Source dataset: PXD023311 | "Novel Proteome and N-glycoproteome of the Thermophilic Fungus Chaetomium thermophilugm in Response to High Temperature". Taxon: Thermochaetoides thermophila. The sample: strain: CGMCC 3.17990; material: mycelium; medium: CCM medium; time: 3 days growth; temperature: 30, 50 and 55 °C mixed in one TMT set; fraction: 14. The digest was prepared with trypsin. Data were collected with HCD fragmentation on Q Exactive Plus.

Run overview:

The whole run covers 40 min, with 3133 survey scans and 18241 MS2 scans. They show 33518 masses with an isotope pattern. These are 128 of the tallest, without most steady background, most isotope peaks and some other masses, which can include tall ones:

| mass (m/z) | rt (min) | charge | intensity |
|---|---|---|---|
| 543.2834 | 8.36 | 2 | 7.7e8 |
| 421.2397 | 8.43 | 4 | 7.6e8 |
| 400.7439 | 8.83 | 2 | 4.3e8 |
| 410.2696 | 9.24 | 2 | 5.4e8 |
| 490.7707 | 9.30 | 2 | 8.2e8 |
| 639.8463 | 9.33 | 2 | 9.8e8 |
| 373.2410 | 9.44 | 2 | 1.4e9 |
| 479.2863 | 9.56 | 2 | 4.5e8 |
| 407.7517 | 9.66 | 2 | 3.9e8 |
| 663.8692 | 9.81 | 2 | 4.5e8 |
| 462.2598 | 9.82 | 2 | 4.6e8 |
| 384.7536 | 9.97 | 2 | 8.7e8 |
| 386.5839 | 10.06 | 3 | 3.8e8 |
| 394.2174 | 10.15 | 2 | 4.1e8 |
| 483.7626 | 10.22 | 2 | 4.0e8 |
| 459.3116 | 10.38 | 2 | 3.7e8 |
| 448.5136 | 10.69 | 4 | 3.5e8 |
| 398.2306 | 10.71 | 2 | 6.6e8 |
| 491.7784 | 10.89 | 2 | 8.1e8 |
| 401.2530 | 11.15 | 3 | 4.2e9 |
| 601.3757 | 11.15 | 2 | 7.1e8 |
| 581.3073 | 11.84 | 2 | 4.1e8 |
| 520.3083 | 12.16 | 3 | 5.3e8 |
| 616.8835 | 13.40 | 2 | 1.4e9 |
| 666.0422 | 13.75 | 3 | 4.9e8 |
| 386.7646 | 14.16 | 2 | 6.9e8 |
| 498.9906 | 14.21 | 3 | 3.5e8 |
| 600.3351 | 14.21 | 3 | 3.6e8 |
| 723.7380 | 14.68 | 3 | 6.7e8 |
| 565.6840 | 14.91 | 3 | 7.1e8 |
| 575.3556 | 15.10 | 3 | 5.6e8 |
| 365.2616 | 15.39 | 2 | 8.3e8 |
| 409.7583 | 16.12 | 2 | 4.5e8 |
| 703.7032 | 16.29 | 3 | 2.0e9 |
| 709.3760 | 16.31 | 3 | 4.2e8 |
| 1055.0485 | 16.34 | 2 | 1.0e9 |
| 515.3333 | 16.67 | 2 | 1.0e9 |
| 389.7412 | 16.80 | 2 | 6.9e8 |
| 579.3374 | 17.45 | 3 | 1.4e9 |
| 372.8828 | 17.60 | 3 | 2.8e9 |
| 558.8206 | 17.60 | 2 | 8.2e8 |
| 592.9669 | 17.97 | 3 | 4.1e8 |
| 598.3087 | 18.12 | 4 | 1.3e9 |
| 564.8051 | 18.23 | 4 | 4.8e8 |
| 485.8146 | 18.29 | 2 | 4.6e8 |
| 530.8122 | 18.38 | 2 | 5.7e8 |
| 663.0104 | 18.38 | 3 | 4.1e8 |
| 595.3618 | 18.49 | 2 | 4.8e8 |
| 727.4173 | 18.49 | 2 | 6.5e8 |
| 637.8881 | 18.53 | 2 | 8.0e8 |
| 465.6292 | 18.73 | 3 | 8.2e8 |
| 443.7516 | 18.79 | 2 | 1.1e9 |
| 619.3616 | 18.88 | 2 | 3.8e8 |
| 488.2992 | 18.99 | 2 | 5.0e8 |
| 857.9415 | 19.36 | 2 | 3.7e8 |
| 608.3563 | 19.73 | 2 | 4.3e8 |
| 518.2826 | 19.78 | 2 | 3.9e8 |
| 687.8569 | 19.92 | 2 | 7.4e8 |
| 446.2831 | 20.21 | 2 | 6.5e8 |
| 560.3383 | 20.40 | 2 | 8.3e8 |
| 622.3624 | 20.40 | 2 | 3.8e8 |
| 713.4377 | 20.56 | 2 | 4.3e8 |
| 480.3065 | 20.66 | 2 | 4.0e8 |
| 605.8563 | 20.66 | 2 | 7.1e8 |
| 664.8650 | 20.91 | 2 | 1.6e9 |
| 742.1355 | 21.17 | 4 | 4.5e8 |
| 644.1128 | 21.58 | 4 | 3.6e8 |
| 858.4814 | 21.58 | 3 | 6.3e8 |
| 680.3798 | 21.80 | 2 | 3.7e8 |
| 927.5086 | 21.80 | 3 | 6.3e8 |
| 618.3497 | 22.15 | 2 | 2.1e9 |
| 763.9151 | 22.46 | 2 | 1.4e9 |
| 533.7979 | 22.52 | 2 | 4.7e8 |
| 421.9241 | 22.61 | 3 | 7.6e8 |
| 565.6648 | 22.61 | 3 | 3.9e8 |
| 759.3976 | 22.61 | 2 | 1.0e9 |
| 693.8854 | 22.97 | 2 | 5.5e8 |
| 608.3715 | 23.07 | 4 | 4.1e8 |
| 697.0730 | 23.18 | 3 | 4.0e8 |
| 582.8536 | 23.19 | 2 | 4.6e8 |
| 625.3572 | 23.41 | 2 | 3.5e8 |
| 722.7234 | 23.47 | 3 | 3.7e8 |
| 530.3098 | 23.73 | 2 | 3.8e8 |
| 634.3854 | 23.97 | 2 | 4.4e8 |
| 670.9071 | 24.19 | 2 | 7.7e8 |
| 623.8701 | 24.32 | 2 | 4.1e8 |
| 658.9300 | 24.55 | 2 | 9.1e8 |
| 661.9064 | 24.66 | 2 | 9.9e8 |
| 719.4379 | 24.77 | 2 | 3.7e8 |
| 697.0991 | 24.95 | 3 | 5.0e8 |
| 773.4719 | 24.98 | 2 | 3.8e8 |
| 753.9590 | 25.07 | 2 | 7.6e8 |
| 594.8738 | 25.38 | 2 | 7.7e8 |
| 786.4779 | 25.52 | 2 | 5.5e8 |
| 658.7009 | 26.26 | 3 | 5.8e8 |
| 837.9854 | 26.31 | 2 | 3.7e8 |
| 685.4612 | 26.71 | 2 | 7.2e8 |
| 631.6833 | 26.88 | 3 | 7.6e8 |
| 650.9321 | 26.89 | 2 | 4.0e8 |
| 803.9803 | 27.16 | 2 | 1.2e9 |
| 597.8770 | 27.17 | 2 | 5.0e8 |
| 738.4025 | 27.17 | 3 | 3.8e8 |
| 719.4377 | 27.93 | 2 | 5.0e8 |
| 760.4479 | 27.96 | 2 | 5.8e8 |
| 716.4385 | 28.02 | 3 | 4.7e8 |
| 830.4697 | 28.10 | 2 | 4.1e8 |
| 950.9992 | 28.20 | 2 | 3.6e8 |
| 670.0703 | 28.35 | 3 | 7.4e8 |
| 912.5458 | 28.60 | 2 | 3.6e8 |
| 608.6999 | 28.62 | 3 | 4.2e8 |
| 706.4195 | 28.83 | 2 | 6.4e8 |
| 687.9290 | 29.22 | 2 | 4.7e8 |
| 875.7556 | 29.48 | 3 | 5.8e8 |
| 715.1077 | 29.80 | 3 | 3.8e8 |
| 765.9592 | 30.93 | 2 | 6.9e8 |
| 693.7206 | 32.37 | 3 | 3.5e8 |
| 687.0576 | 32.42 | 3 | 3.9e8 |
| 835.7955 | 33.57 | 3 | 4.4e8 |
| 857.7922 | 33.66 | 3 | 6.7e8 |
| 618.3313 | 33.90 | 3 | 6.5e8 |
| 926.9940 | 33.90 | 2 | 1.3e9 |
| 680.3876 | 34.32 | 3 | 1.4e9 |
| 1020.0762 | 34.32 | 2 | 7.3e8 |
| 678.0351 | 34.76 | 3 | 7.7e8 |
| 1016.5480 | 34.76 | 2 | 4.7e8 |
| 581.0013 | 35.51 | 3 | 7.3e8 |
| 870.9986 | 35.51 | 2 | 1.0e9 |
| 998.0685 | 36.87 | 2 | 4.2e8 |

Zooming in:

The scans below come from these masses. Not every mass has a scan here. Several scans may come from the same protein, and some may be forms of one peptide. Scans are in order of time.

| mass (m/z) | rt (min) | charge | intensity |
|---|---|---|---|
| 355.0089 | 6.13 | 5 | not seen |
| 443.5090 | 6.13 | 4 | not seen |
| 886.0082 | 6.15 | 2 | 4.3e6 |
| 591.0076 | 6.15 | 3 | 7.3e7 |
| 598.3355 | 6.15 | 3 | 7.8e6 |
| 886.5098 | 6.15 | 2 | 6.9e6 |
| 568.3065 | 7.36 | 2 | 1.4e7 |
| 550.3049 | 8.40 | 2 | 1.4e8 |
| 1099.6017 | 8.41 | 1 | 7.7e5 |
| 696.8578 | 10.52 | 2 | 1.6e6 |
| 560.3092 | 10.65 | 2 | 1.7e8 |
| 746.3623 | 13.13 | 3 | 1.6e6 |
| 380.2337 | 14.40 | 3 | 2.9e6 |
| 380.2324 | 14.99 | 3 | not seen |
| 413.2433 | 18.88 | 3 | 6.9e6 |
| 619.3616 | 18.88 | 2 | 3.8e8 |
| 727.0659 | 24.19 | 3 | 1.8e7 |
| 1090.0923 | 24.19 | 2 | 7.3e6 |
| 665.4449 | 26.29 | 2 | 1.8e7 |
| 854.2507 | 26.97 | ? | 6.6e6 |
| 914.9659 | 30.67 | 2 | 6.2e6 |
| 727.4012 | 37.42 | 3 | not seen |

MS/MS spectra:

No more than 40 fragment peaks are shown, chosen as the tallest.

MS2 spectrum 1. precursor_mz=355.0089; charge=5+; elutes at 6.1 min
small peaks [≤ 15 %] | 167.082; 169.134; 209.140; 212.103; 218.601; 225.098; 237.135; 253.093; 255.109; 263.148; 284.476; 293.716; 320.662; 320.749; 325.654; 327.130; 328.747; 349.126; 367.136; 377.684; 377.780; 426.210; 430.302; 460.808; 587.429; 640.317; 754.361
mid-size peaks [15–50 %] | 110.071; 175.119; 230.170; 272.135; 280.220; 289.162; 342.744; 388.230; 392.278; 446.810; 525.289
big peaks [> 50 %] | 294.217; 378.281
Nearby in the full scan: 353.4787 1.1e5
Top hit: (tmt)-K(tmt)PVHPNDHVNR
Chance of being right: 99%
Protein: fumarate hydratase (CTHT_0012530, G0S168, Chaetomium thermophilum)
Annotated peaks: 175.119: y1; 289.162: y2; 388.230: y3; 525.289: y4; 263.148: y4^2+; 640.317: y5; 320.662: y5^2+; 754.361: y6; 377.684: y6^2+; 426.210: y7^2+; 284.476: y7^3+; 587.429: b1; 294.217: b1^2+; 342.744: b2^2+; 392.278: b3^2+; 460.808: b4^2+; 272.135: y2-NH3; 209.140: int. VH-CO; 212.103: int. PN; 225.098: int. DH-CO; 237.135: int. VH; 253.093: int. DH; 327.130: int. PND; 367.136: int. NDH; 110.071: immonium H; 230.170: cleaved tag

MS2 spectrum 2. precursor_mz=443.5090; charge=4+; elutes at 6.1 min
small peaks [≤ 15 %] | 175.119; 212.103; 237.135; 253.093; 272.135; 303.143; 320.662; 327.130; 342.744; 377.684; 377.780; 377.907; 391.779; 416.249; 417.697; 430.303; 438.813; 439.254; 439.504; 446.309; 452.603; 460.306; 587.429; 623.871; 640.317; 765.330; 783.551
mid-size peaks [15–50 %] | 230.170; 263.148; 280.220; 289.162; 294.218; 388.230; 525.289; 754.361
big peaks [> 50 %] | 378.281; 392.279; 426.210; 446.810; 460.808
Same neutral mass as scan 1, in a different charge state and at about the same time. Shared peaks include scan 1's y3, y4, y4^2+, y5, y5^2+, y6, y6^2+ and y7^2+.
Top hit: (tmt)-K(tmt)PVHPNDHVNR
Chance of being right: 99%
Protein: fumarate hydratase (CTHT_0012530, G0S168, Chaetomium thermophilum)
Annotated peaks: 175.119: y1; 289.162: y2; 388.230: y3; 525.289: y4; 263.148: y4^2+; 640.317: y5; 320.662: y5^2+; 754.361: y6; 377.684: y6^2+; 426.210: y7^2+; 587.429: b1; 294.218: b1^2+; 342.744: b2^2+; 783.551: b3; 392.279: b3^2+; 460.808: b4^2+; 377.907: b6^3+; 623.871: b7^2+; 416.249: b7^3+; 272.135: y2-NH3; 417.697: y7-NH3^2+; 439.254: precursor-NH3^4+; 212.103: int. PN; 237.135: int. VH; 253.093: int. DH; 327.130: int. PND; 230.170: cleaved tag; 439.504: precursor-NH3^4+ isotope

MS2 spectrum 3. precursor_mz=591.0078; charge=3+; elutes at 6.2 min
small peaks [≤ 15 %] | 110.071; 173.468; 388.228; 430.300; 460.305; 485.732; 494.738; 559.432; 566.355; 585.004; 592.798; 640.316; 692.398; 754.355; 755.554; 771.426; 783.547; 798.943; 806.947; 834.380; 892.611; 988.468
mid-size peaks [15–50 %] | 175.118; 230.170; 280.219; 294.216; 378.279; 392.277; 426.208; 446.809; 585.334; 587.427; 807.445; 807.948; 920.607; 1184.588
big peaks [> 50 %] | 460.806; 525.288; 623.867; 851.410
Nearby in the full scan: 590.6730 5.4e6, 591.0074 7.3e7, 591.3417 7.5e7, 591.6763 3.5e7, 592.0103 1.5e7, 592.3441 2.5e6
Same neutral mass as scan 2, at another charge and at about the same time. Shared peaks include scan 2's b4^2+, b7^2+, y1, y3, y4, y5, y6 and y7^2+.
Top hit: (tmt)-K(tmt)PVHPNDHVNR
Chance of being right: 99%
Protein: fumarate hydratase (CTHT_0012530, G0S168, Chaetomium thermophilum)
Annotated peaks: 175.118: y1; 388.228: y3; 525.288: y4; 640.316: y5; 754.355: y6; 851.410: y7; 426.208: y7^2+; 988.468: y8; 494.738: y8^2+; 1184.588: y10; 592.798: y10^2+; 587.427: b1; 294.216: b1^2+; 783.547: b3; 392.277: b3^2+; 920.607: b4; 460.806: b4^2+; 566.355: b6^2+; 623.867: b7^2+; 692.398: b8^2+; 834.380: y7-NH3; 485.732: y8-H2O^2+; 559.432: a1; 755.554: a3; 892.611: a4; 585.004: precursor-H2O^3+; 585.334: precursor-NH3^3+; 110.071: immonium H; 230.170: cleaved tag

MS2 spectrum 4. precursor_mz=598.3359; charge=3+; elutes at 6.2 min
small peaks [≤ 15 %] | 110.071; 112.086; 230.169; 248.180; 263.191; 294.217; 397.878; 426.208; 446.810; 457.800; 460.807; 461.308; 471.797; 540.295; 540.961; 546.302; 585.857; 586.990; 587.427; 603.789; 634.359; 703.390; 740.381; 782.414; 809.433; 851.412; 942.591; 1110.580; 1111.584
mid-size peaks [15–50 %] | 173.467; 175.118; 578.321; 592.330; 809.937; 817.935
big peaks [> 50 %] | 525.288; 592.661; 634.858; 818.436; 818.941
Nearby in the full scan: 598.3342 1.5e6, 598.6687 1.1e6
Top hit: unidentified

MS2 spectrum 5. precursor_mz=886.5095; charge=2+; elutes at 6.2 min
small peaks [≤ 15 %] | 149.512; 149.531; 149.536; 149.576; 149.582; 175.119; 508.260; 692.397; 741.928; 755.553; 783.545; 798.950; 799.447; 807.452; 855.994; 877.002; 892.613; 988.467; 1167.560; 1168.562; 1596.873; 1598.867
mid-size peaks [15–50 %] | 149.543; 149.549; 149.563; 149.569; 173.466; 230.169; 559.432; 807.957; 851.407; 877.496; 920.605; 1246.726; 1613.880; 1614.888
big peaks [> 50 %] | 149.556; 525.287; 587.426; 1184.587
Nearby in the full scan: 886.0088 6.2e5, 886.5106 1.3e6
Top hit: (tmt)-K(tmt)PVHPNDHVNR picked at isotope +1
Chance of being right: 99%
Protein: fumarate hydratase (CTHT_0012530, G0S168, Chaetomium thermophilum)
Annotated peaks: 175.119: y1; 525.287: y4; 851.407: y7; 988.467: y8; 1184.587: y10; 587.426: b1; 783.545: b3; 920.605: b4; 1246.726: b7; 692.397: b8^2+; 741.928: b9^2+; 798.950: b10^2+; 508.260: y4-NH3; 1167.560: y10-NH3; 559.432: a1; 755.553: a3; 892.613: a4; 877.002: precursor-H2O^2+; 877.496: precursor-NH3^2+; 230.169: cleaved tag; 799.447: b10^2+ isotope; 1168.562: y10-NH3 isotope

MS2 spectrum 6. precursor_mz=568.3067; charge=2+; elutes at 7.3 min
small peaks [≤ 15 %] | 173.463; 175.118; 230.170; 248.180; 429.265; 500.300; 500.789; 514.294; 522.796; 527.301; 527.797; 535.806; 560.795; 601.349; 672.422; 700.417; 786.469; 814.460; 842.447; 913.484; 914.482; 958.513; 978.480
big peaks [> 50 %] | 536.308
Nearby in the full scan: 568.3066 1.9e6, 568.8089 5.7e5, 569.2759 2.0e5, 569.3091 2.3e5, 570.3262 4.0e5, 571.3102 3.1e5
Top hit: (tmt)-GAAATVNM(ox)R
Chance of being right: 90%
Protein: fumarate hydratase (CTHT_0012530, G0S168, Chaetomium thermophilum)
Annotated peaks: 175.118: y1; 429.265: b3; 500.300: b4; 601.349: b5; 700.417: b6; 814.460: b7; 672.422: a6; 786.469: a7; 536.308: precursor-CH4SO^2+; 230.170: cleaved tag

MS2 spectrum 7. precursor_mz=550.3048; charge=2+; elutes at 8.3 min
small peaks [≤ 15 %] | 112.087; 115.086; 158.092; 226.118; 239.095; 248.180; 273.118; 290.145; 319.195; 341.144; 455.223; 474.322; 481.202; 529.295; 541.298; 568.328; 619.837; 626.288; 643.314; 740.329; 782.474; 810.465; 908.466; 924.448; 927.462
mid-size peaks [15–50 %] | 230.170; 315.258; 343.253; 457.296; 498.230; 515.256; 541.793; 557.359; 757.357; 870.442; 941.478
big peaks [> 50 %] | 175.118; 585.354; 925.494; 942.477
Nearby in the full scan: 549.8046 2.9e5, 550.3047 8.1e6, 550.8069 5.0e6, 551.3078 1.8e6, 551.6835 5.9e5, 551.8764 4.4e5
Top hit: (tmt)-INQPQDR
Chance of being right: 99%
Protein: fumarate hydratase (CTHT_0012530, G0S168, Chaetomium thermophilum)
Annotated peaks: 175.118: y1; 290.145: y2; 515.256: y4; 643.314: y5; 757.357: y6; 343.253: b1; 457.296: b2; 585.354: b3; 810.465: b5; 925.494: b6; 158.092: y1-NH3; 273.118: y2-NH3; 498.230: y4-NH3; 626.288: y5-NH3; 740.329: y6-NH3; 568.328: b3-NH3; 908.466: b6-NH3; 315.258: a1; 557.359: a3; 782.474: a5; 541.298: precursor-H2O^2+; 541.793: precursor-NH3^2+; 226.118: int. QP; 341.144: int. PQD; 112.087: immonium R-NH3; 230.170: cleaved tag

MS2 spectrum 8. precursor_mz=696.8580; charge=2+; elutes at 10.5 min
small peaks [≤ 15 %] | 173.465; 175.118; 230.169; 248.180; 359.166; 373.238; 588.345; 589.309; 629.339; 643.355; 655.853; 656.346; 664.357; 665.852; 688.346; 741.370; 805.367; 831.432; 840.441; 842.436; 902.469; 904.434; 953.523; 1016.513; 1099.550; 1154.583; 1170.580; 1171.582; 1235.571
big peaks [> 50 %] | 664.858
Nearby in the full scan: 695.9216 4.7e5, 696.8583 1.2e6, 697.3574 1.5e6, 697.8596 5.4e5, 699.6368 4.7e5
Top hit: (tmt)-M(ox)NANEVISNR
Chance of being right: 90%
Protein: fumarate hydratase (CTHT_0012530, G0S168, Chaetomium thermophilum)
Annotated peaks: 175.118: y1; 588.345: y5; 831.432: y7; 902.469: y8; 1016.513: y9; 805.367: b5; 904.434: b6; 359.166: y3-NH3; 741.370: b5-CH4SO; 840.441: b6-CH4SO; 953.523: b7-CH4SO; 664.858: precursor-CH4SO^2+; 688.346: precursor-NH3^2+; 230.169: cleaved tag

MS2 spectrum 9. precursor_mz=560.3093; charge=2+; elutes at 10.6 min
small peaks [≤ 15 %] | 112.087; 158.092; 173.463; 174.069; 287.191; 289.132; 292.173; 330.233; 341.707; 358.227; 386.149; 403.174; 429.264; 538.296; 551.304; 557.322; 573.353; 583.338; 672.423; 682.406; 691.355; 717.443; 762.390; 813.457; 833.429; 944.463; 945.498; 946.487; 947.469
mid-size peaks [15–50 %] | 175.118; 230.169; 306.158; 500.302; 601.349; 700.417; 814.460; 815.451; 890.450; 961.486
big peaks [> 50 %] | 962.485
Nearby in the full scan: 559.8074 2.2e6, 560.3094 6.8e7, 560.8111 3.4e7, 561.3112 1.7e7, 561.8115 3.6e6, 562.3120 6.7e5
Compared with scan 6, the neutral mass is about 15.99 Da lighter. The peaks in common include scan 6's b3, b4, b5, b6, b7 and y1.
Top hit: (tmt)-GAAATVNMR
Chance of being right: 99%
Protein: fumarate hydratase (CTHT_0012530, G0S168, Chaetomium thermophilum)
Annotated peaks: 175.118: y1; 306.158: y2; 691.355: y6; 762.390: y7; 833.429: y8; 287.191: b1; 358.227: b2; 429.264: b3; 500.302: b4; 601.349: b5; 700.417: b6; 814.460: b7; 945.498: b8; 158.092: y1-NH3; 289.132: y2-NH3; 403.174: y3-NH3; 583.338: b5-H2O; 682.406: b6-H2O; 330.233: a2; 573.353: a5; 672.423: a6; 551.304: precursor-H2O^2+; 112.087: immonium R-NH3; 230.169: cleaved tag

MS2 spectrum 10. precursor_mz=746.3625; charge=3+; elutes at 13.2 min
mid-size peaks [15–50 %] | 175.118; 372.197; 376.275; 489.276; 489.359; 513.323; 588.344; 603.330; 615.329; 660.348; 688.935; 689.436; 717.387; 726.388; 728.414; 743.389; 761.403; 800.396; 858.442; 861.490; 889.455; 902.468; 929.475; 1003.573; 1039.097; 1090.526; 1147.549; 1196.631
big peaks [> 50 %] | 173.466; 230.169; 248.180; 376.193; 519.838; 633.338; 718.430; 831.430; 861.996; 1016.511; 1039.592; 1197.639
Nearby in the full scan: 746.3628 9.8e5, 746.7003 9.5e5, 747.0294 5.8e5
Compared with scan 8, this peptide measures about 844.36 Da heavier. Shared peaks include scan 8's y1, y5, y7, y8 and y9.
Top hit: (tmt)-QTGSGTQSNMNANEVISNR
Chance of being right: 99%
Protein: fumarate hydratase (CTHT_0012530, G0S168, Chaetomium thermophilum)
Annotated peaks: 175.118: y1; 376.193: y3; 489.276: y4; 588.344: y5; 717.387: y6; 831.430: y7; 902.468: y8; 1016.511: y9; 1147.549: y10; 603.330: b4; 660.348: b5; 761.403: b6; 889.455: b7; 1090.526: b9; 743.389: b6-H2O; 230.169: cleaved tag

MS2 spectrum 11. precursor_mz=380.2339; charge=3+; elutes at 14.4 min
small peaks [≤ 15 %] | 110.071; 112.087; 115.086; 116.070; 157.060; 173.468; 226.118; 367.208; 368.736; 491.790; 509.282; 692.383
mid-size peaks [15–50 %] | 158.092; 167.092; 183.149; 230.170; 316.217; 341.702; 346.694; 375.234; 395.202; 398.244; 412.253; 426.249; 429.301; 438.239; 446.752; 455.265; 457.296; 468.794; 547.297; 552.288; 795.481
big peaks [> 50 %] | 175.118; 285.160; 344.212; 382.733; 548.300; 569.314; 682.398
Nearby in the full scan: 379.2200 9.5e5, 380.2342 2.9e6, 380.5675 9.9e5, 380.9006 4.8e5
Top hit: (tmt)-NLLH(cam)SIR
Chance of being right: 90%
Protein: fumarate hydratase (CTHT_0012530, G0S168, Chaetomium thermophilum)
Annotated peaks: 175.118: y1; 375.234: y3; 569.314: y4; 285.160: y4^2+; 682.398: y5; 341.702: y5^2+; 795.481: y6; 398.244: y6^2+; 344.212: b1; 457.296: b2; 382.733: b4^2+; 426.249: b5^2+; 158.092: y1-NH3; 552.288: y4-NH3; 316.217: a1; 429.301: a2; 395.202: int. LH(cam)S; 110.071: immonium H; 112.087: immonium R-NH3; 230.170: cleaved tag

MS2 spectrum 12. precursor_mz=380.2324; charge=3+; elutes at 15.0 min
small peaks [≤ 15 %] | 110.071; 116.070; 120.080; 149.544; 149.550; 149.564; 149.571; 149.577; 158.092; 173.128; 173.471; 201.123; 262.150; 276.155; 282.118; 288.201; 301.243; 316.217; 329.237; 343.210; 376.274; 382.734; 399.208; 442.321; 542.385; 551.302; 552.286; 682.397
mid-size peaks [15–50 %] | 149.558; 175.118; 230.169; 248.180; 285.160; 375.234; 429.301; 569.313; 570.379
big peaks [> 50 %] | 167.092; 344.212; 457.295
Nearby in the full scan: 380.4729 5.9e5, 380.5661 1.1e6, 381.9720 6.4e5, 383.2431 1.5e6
The same precursor as scan 11. Recurring here: that scan's b1, b2, b4^2+, y1, y3, y4, y4^2+ and y5.
Top hit: (tmt)-NLLH(cam)SIR
Chance of being right: 90%
Protein: fumarate hydratase (CTHT_0012530, G0S168, Chaetomium thermophilum)
Annotated peaks: 175.118: y1; 288.201: y2; 375.234: y3; 569.313: y4; 285.160: y4^2+; 682.397: y5; 344.212: b1; 457.295: b2; 570.379: b3; 382.734: b4^2+; 158.092: y1-NH3; 551.302: y4-H2O; 552.286: y4-NH3; 276.155: y4-H2O^2+; 316.217: a1; 429.301: a2; 542.385: a3; 173.128: int. SI-CO; 201.123: int. SI; 282.118: int. H(cam)S; 110.071: immonium H; 230.169: cleaved tag

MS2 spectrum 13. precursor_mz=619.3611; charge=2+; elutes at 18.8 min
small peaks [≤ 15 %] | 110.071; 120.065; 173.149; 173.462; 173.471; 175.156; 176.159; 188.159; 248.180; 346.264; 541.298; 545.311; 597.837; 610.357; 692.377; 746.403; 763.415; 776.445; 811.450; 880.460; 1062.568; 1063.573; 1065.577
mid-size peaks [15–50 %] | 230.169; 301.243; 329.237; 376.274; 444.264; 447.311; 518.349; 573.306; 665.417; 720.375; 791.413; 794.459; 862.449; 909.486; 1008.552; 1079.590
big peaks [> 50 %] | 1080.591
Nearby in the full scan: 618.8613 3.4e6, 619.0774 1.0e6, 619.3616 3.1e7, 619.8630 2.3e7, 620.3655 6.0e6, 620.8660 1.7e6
Top hit: (tmt)-VDEFAAK(tmt)
Chance of being right: 99%
Protein: fumarate hydratase (CTHT_0012530, G0S168, Chaetomium thermophilum)
Annotated peaks: 376.274: y1; 447.311: y2; 518.349: y3; 665.417: y4; 794.459: y5; 909.486: y6; 329.237: b1; 444.264: b2; 573.306: b3; 720.375: b4; 791.413: b5; 862.449: b6; 776.445: y5-H2O; 301.243: a1; 545.311: a3; 692.377: a4; 763.415: a5; 610.357: precursor-H2O^2+; 230.169: cleaved tag

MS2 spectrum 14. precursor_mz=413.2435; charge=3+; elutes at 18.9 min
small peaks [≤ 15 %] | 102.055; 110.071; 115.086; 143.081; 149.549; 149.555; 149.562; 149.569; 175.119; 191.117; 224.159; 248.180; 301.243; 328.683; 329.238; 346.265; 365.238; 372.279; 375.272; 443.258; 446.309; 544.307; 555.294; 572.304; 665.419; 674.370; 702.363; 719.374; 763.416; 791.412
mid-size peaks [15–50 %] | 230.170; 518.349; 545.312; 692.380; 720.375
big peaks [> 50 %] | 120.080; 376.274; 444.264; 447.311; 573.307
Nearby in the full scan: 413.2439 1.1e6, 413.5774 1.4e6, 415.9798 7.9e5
Same neutral mass as scan 13, at another charge and at about the same time. The peaks in common include scan 13's b2, b3, b4, b5, y1, y2, y3 and y4.
Top hit: (tmt)-VDEFAAK(tmt)
Chance of being right: 99%
Protein: fumarate hydratase (CTHT_0012530, G0S168, Chaetomium thermophilum)
Annotated peaks: 376.274: y1; 447.311: y2; 224.159: y2^2+; 518.349: y3; 665.419: y4; 329.238: b1; 444.264: b2; 573.307: b3; 720.375: b4; 791.412: b5; 555.294: b3-H2O; 702.363: b4-H2O; 301.243: a1; 545.312: a3; 692.380: a4; 763.416: a5; 115.086: int. AA-CO; 143.081: int. AA; 102.055: immonium E; 120.080: immonium F; 230.170: cleaved tag

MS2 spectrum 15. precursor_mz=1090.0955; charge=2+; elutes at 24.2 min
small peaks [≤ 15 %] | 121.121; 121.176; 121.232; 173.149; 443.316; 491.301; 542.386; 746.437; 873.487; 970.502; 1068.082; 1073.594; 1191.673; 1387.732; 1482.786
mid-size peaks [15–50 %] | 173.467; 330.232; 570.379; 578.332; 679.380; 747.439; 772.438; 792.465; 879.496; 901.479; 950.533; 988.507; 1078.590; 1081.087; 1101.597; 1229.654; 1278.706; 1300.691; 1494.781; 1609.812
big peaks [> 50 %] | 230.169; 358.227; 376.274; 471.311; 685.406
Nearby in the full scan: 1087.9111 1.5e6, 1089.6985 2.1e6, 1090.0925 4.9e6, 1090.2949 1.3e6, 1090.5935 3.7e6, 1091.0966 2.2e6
Top hit: (tmt)-QLVDSESLQASITSDK(tmt)
Chance of being right: 99%
Protein: Peptide hydrolase (CTHT_0037000, G0S7N9, Chaetomium thermophilum)
Annotated peaks: 376.274: y1; 491.301: y2; 578.332: y3; 679.380: y4; 792.465: y5; 879.496: y6; 950.533: y7; 1078.590: y8; 1191.673: y9; 1278.706: y10; 1494.781: y12; 1609.812: y13; 358.227: b1; 471.311: b2; 570.379: b3; 685.406: b4; 772.438: b5; 901.479: b6; 988.507: b7; 1101.597: b8; 1229.654: b9; 1300.691: b10; 1387.732: b11; 970.502: b7-H2O; 1482.786: b12-H2O; 330.232: a1; 443.316: a2; 542.386: a3; 873.487: a6; 1073.594: a8; 1081.087: precursor-H2O^2+; 230.169: cleaved tag

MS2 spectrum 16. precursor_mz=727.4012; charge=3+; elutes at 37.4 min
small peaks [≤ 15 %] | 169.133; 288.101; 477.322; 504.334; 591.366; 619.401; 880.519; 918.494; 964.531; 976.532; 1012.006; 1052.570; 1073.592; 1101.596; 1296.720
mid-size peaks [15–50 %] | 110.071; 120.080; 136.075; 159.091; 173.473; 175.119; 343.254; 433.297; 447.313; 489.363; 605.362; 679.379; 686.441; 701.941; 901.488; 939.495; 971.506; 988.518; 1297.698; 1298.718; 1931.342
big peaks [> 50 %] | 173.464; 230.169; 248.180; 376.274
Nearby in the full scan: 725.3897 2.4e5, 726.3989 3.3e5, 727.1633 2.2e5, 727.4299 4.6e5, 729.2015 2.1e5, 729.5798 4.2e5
Top hit: (tmt)-QLVDSESLQASITSDK(tmt) picked at isotope +1
Chance of being right: 70%
Protein: Peptide hydrolase (CTHT_0037000, G0S7N9, Chaetomium thermophilum), if the peptide is right
Annotated peaks: 376.274: y1; 679.379: y4; 901.488: b6; 988.518: b7; 1101.596: b8; 230.169: cleaved tag

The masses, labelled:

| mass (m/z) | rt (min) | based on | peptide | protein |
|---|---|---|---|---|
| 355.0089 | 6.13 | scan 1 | (tmt)-K(tmt)PVHPNDHVNR | fumarate hydratase (G0S168) |
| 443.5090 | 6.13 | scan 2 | (tmt)-K(tmt)PVHPNDHVNR | fumarate hydratase (G0S168) |
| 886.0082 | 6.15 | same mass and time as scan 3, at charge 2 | (tmt)-K(tmt)PVHPNDHVNR | fumarate hydratase (G0S168) |
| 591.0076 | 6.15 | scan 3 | (tmt)-K(tmt)PVHPNDHVNR | fumarate hydratase (G0S168) |
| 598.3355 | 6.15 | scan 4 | unknown | - |
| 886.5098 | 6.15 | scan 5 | (tmt)-K(tmt)PVHPNDHVNR picked at isotope +1 | fumarate hydratase (G0S168) |
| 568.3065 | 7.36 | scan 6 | (tmt)-GAAATVNM(ox)R | fumarate hydratase (G0S168) |
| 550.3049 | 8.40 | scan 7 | (tmt)-INQPQDR | fumarate hydratase (G0S168) |
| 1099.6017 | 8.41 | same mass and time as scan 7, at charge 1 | (tmt)-INQPQDR | fumarate hydratase (G0S168) |
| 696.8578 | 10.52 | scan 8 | (tmt)-M(ox)NANEVISNR | fumarate hydratase (G0S168) |
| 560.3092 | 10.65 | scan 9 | (tmt)-GAAATVNMR | fumarate hydratase (G0S168) |
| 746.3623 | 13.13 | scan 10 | (tmt)-QTGSGTQSNMNANEVISNR | fumarate hydratase (G0S168) |
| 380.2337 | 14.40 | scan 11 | (tmt)-NLLH(cam)SIR | fumarate hydratase (G0S168) |
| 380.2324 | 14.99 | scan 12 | (tmt)-NLLH(cam)SIR | fumarate hydratase (G0S168) |
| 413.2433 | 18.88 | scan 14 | (tmt)-VDEFAAK(tmt) | fumarate hydratase (G0S168) |
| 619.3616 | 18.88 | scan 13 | (tmt)-VDEFAAK(tmt) | fumarate hydratase (G0S168) |
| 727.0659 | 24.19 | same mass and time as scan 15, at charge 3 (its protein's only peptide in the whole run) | (tmt)-QLVDSESLQASITSDK(tmt) | Peptide hydrolase (G0S7N9) (rests on one peptide) |
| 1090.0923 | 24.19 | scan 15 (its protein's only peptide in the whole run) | (tmt)-QLVDSESLQASITSDK(tmt) | Peptide hydrolase (G0S7N9) (rests on one peptide) |
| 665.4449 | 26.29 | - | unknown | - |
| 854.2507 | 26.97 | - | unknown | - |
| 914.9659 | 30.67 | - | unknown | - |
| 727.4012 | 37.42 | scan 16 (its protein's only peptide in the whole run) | (tmt)-QLVDSESLQASITSDK(tmt) picked at isotope +1 (uncertain) | Peptide hydrolase (G0S7N9), if the peptide is right (rests on one peptide) |

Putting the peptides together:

- Scans 1, 2, 3, 5, 6, 7, 8, 9, 10, 11, 12, 13 and 14: 7 peptides of fumarate hydratase (CTHT_0012530, G0S168, Chaetomium thermophilum). These scans cover residues 109-115, 129-137, 170-188, 201-211, 250-256 and 445-451 of its 544 residues.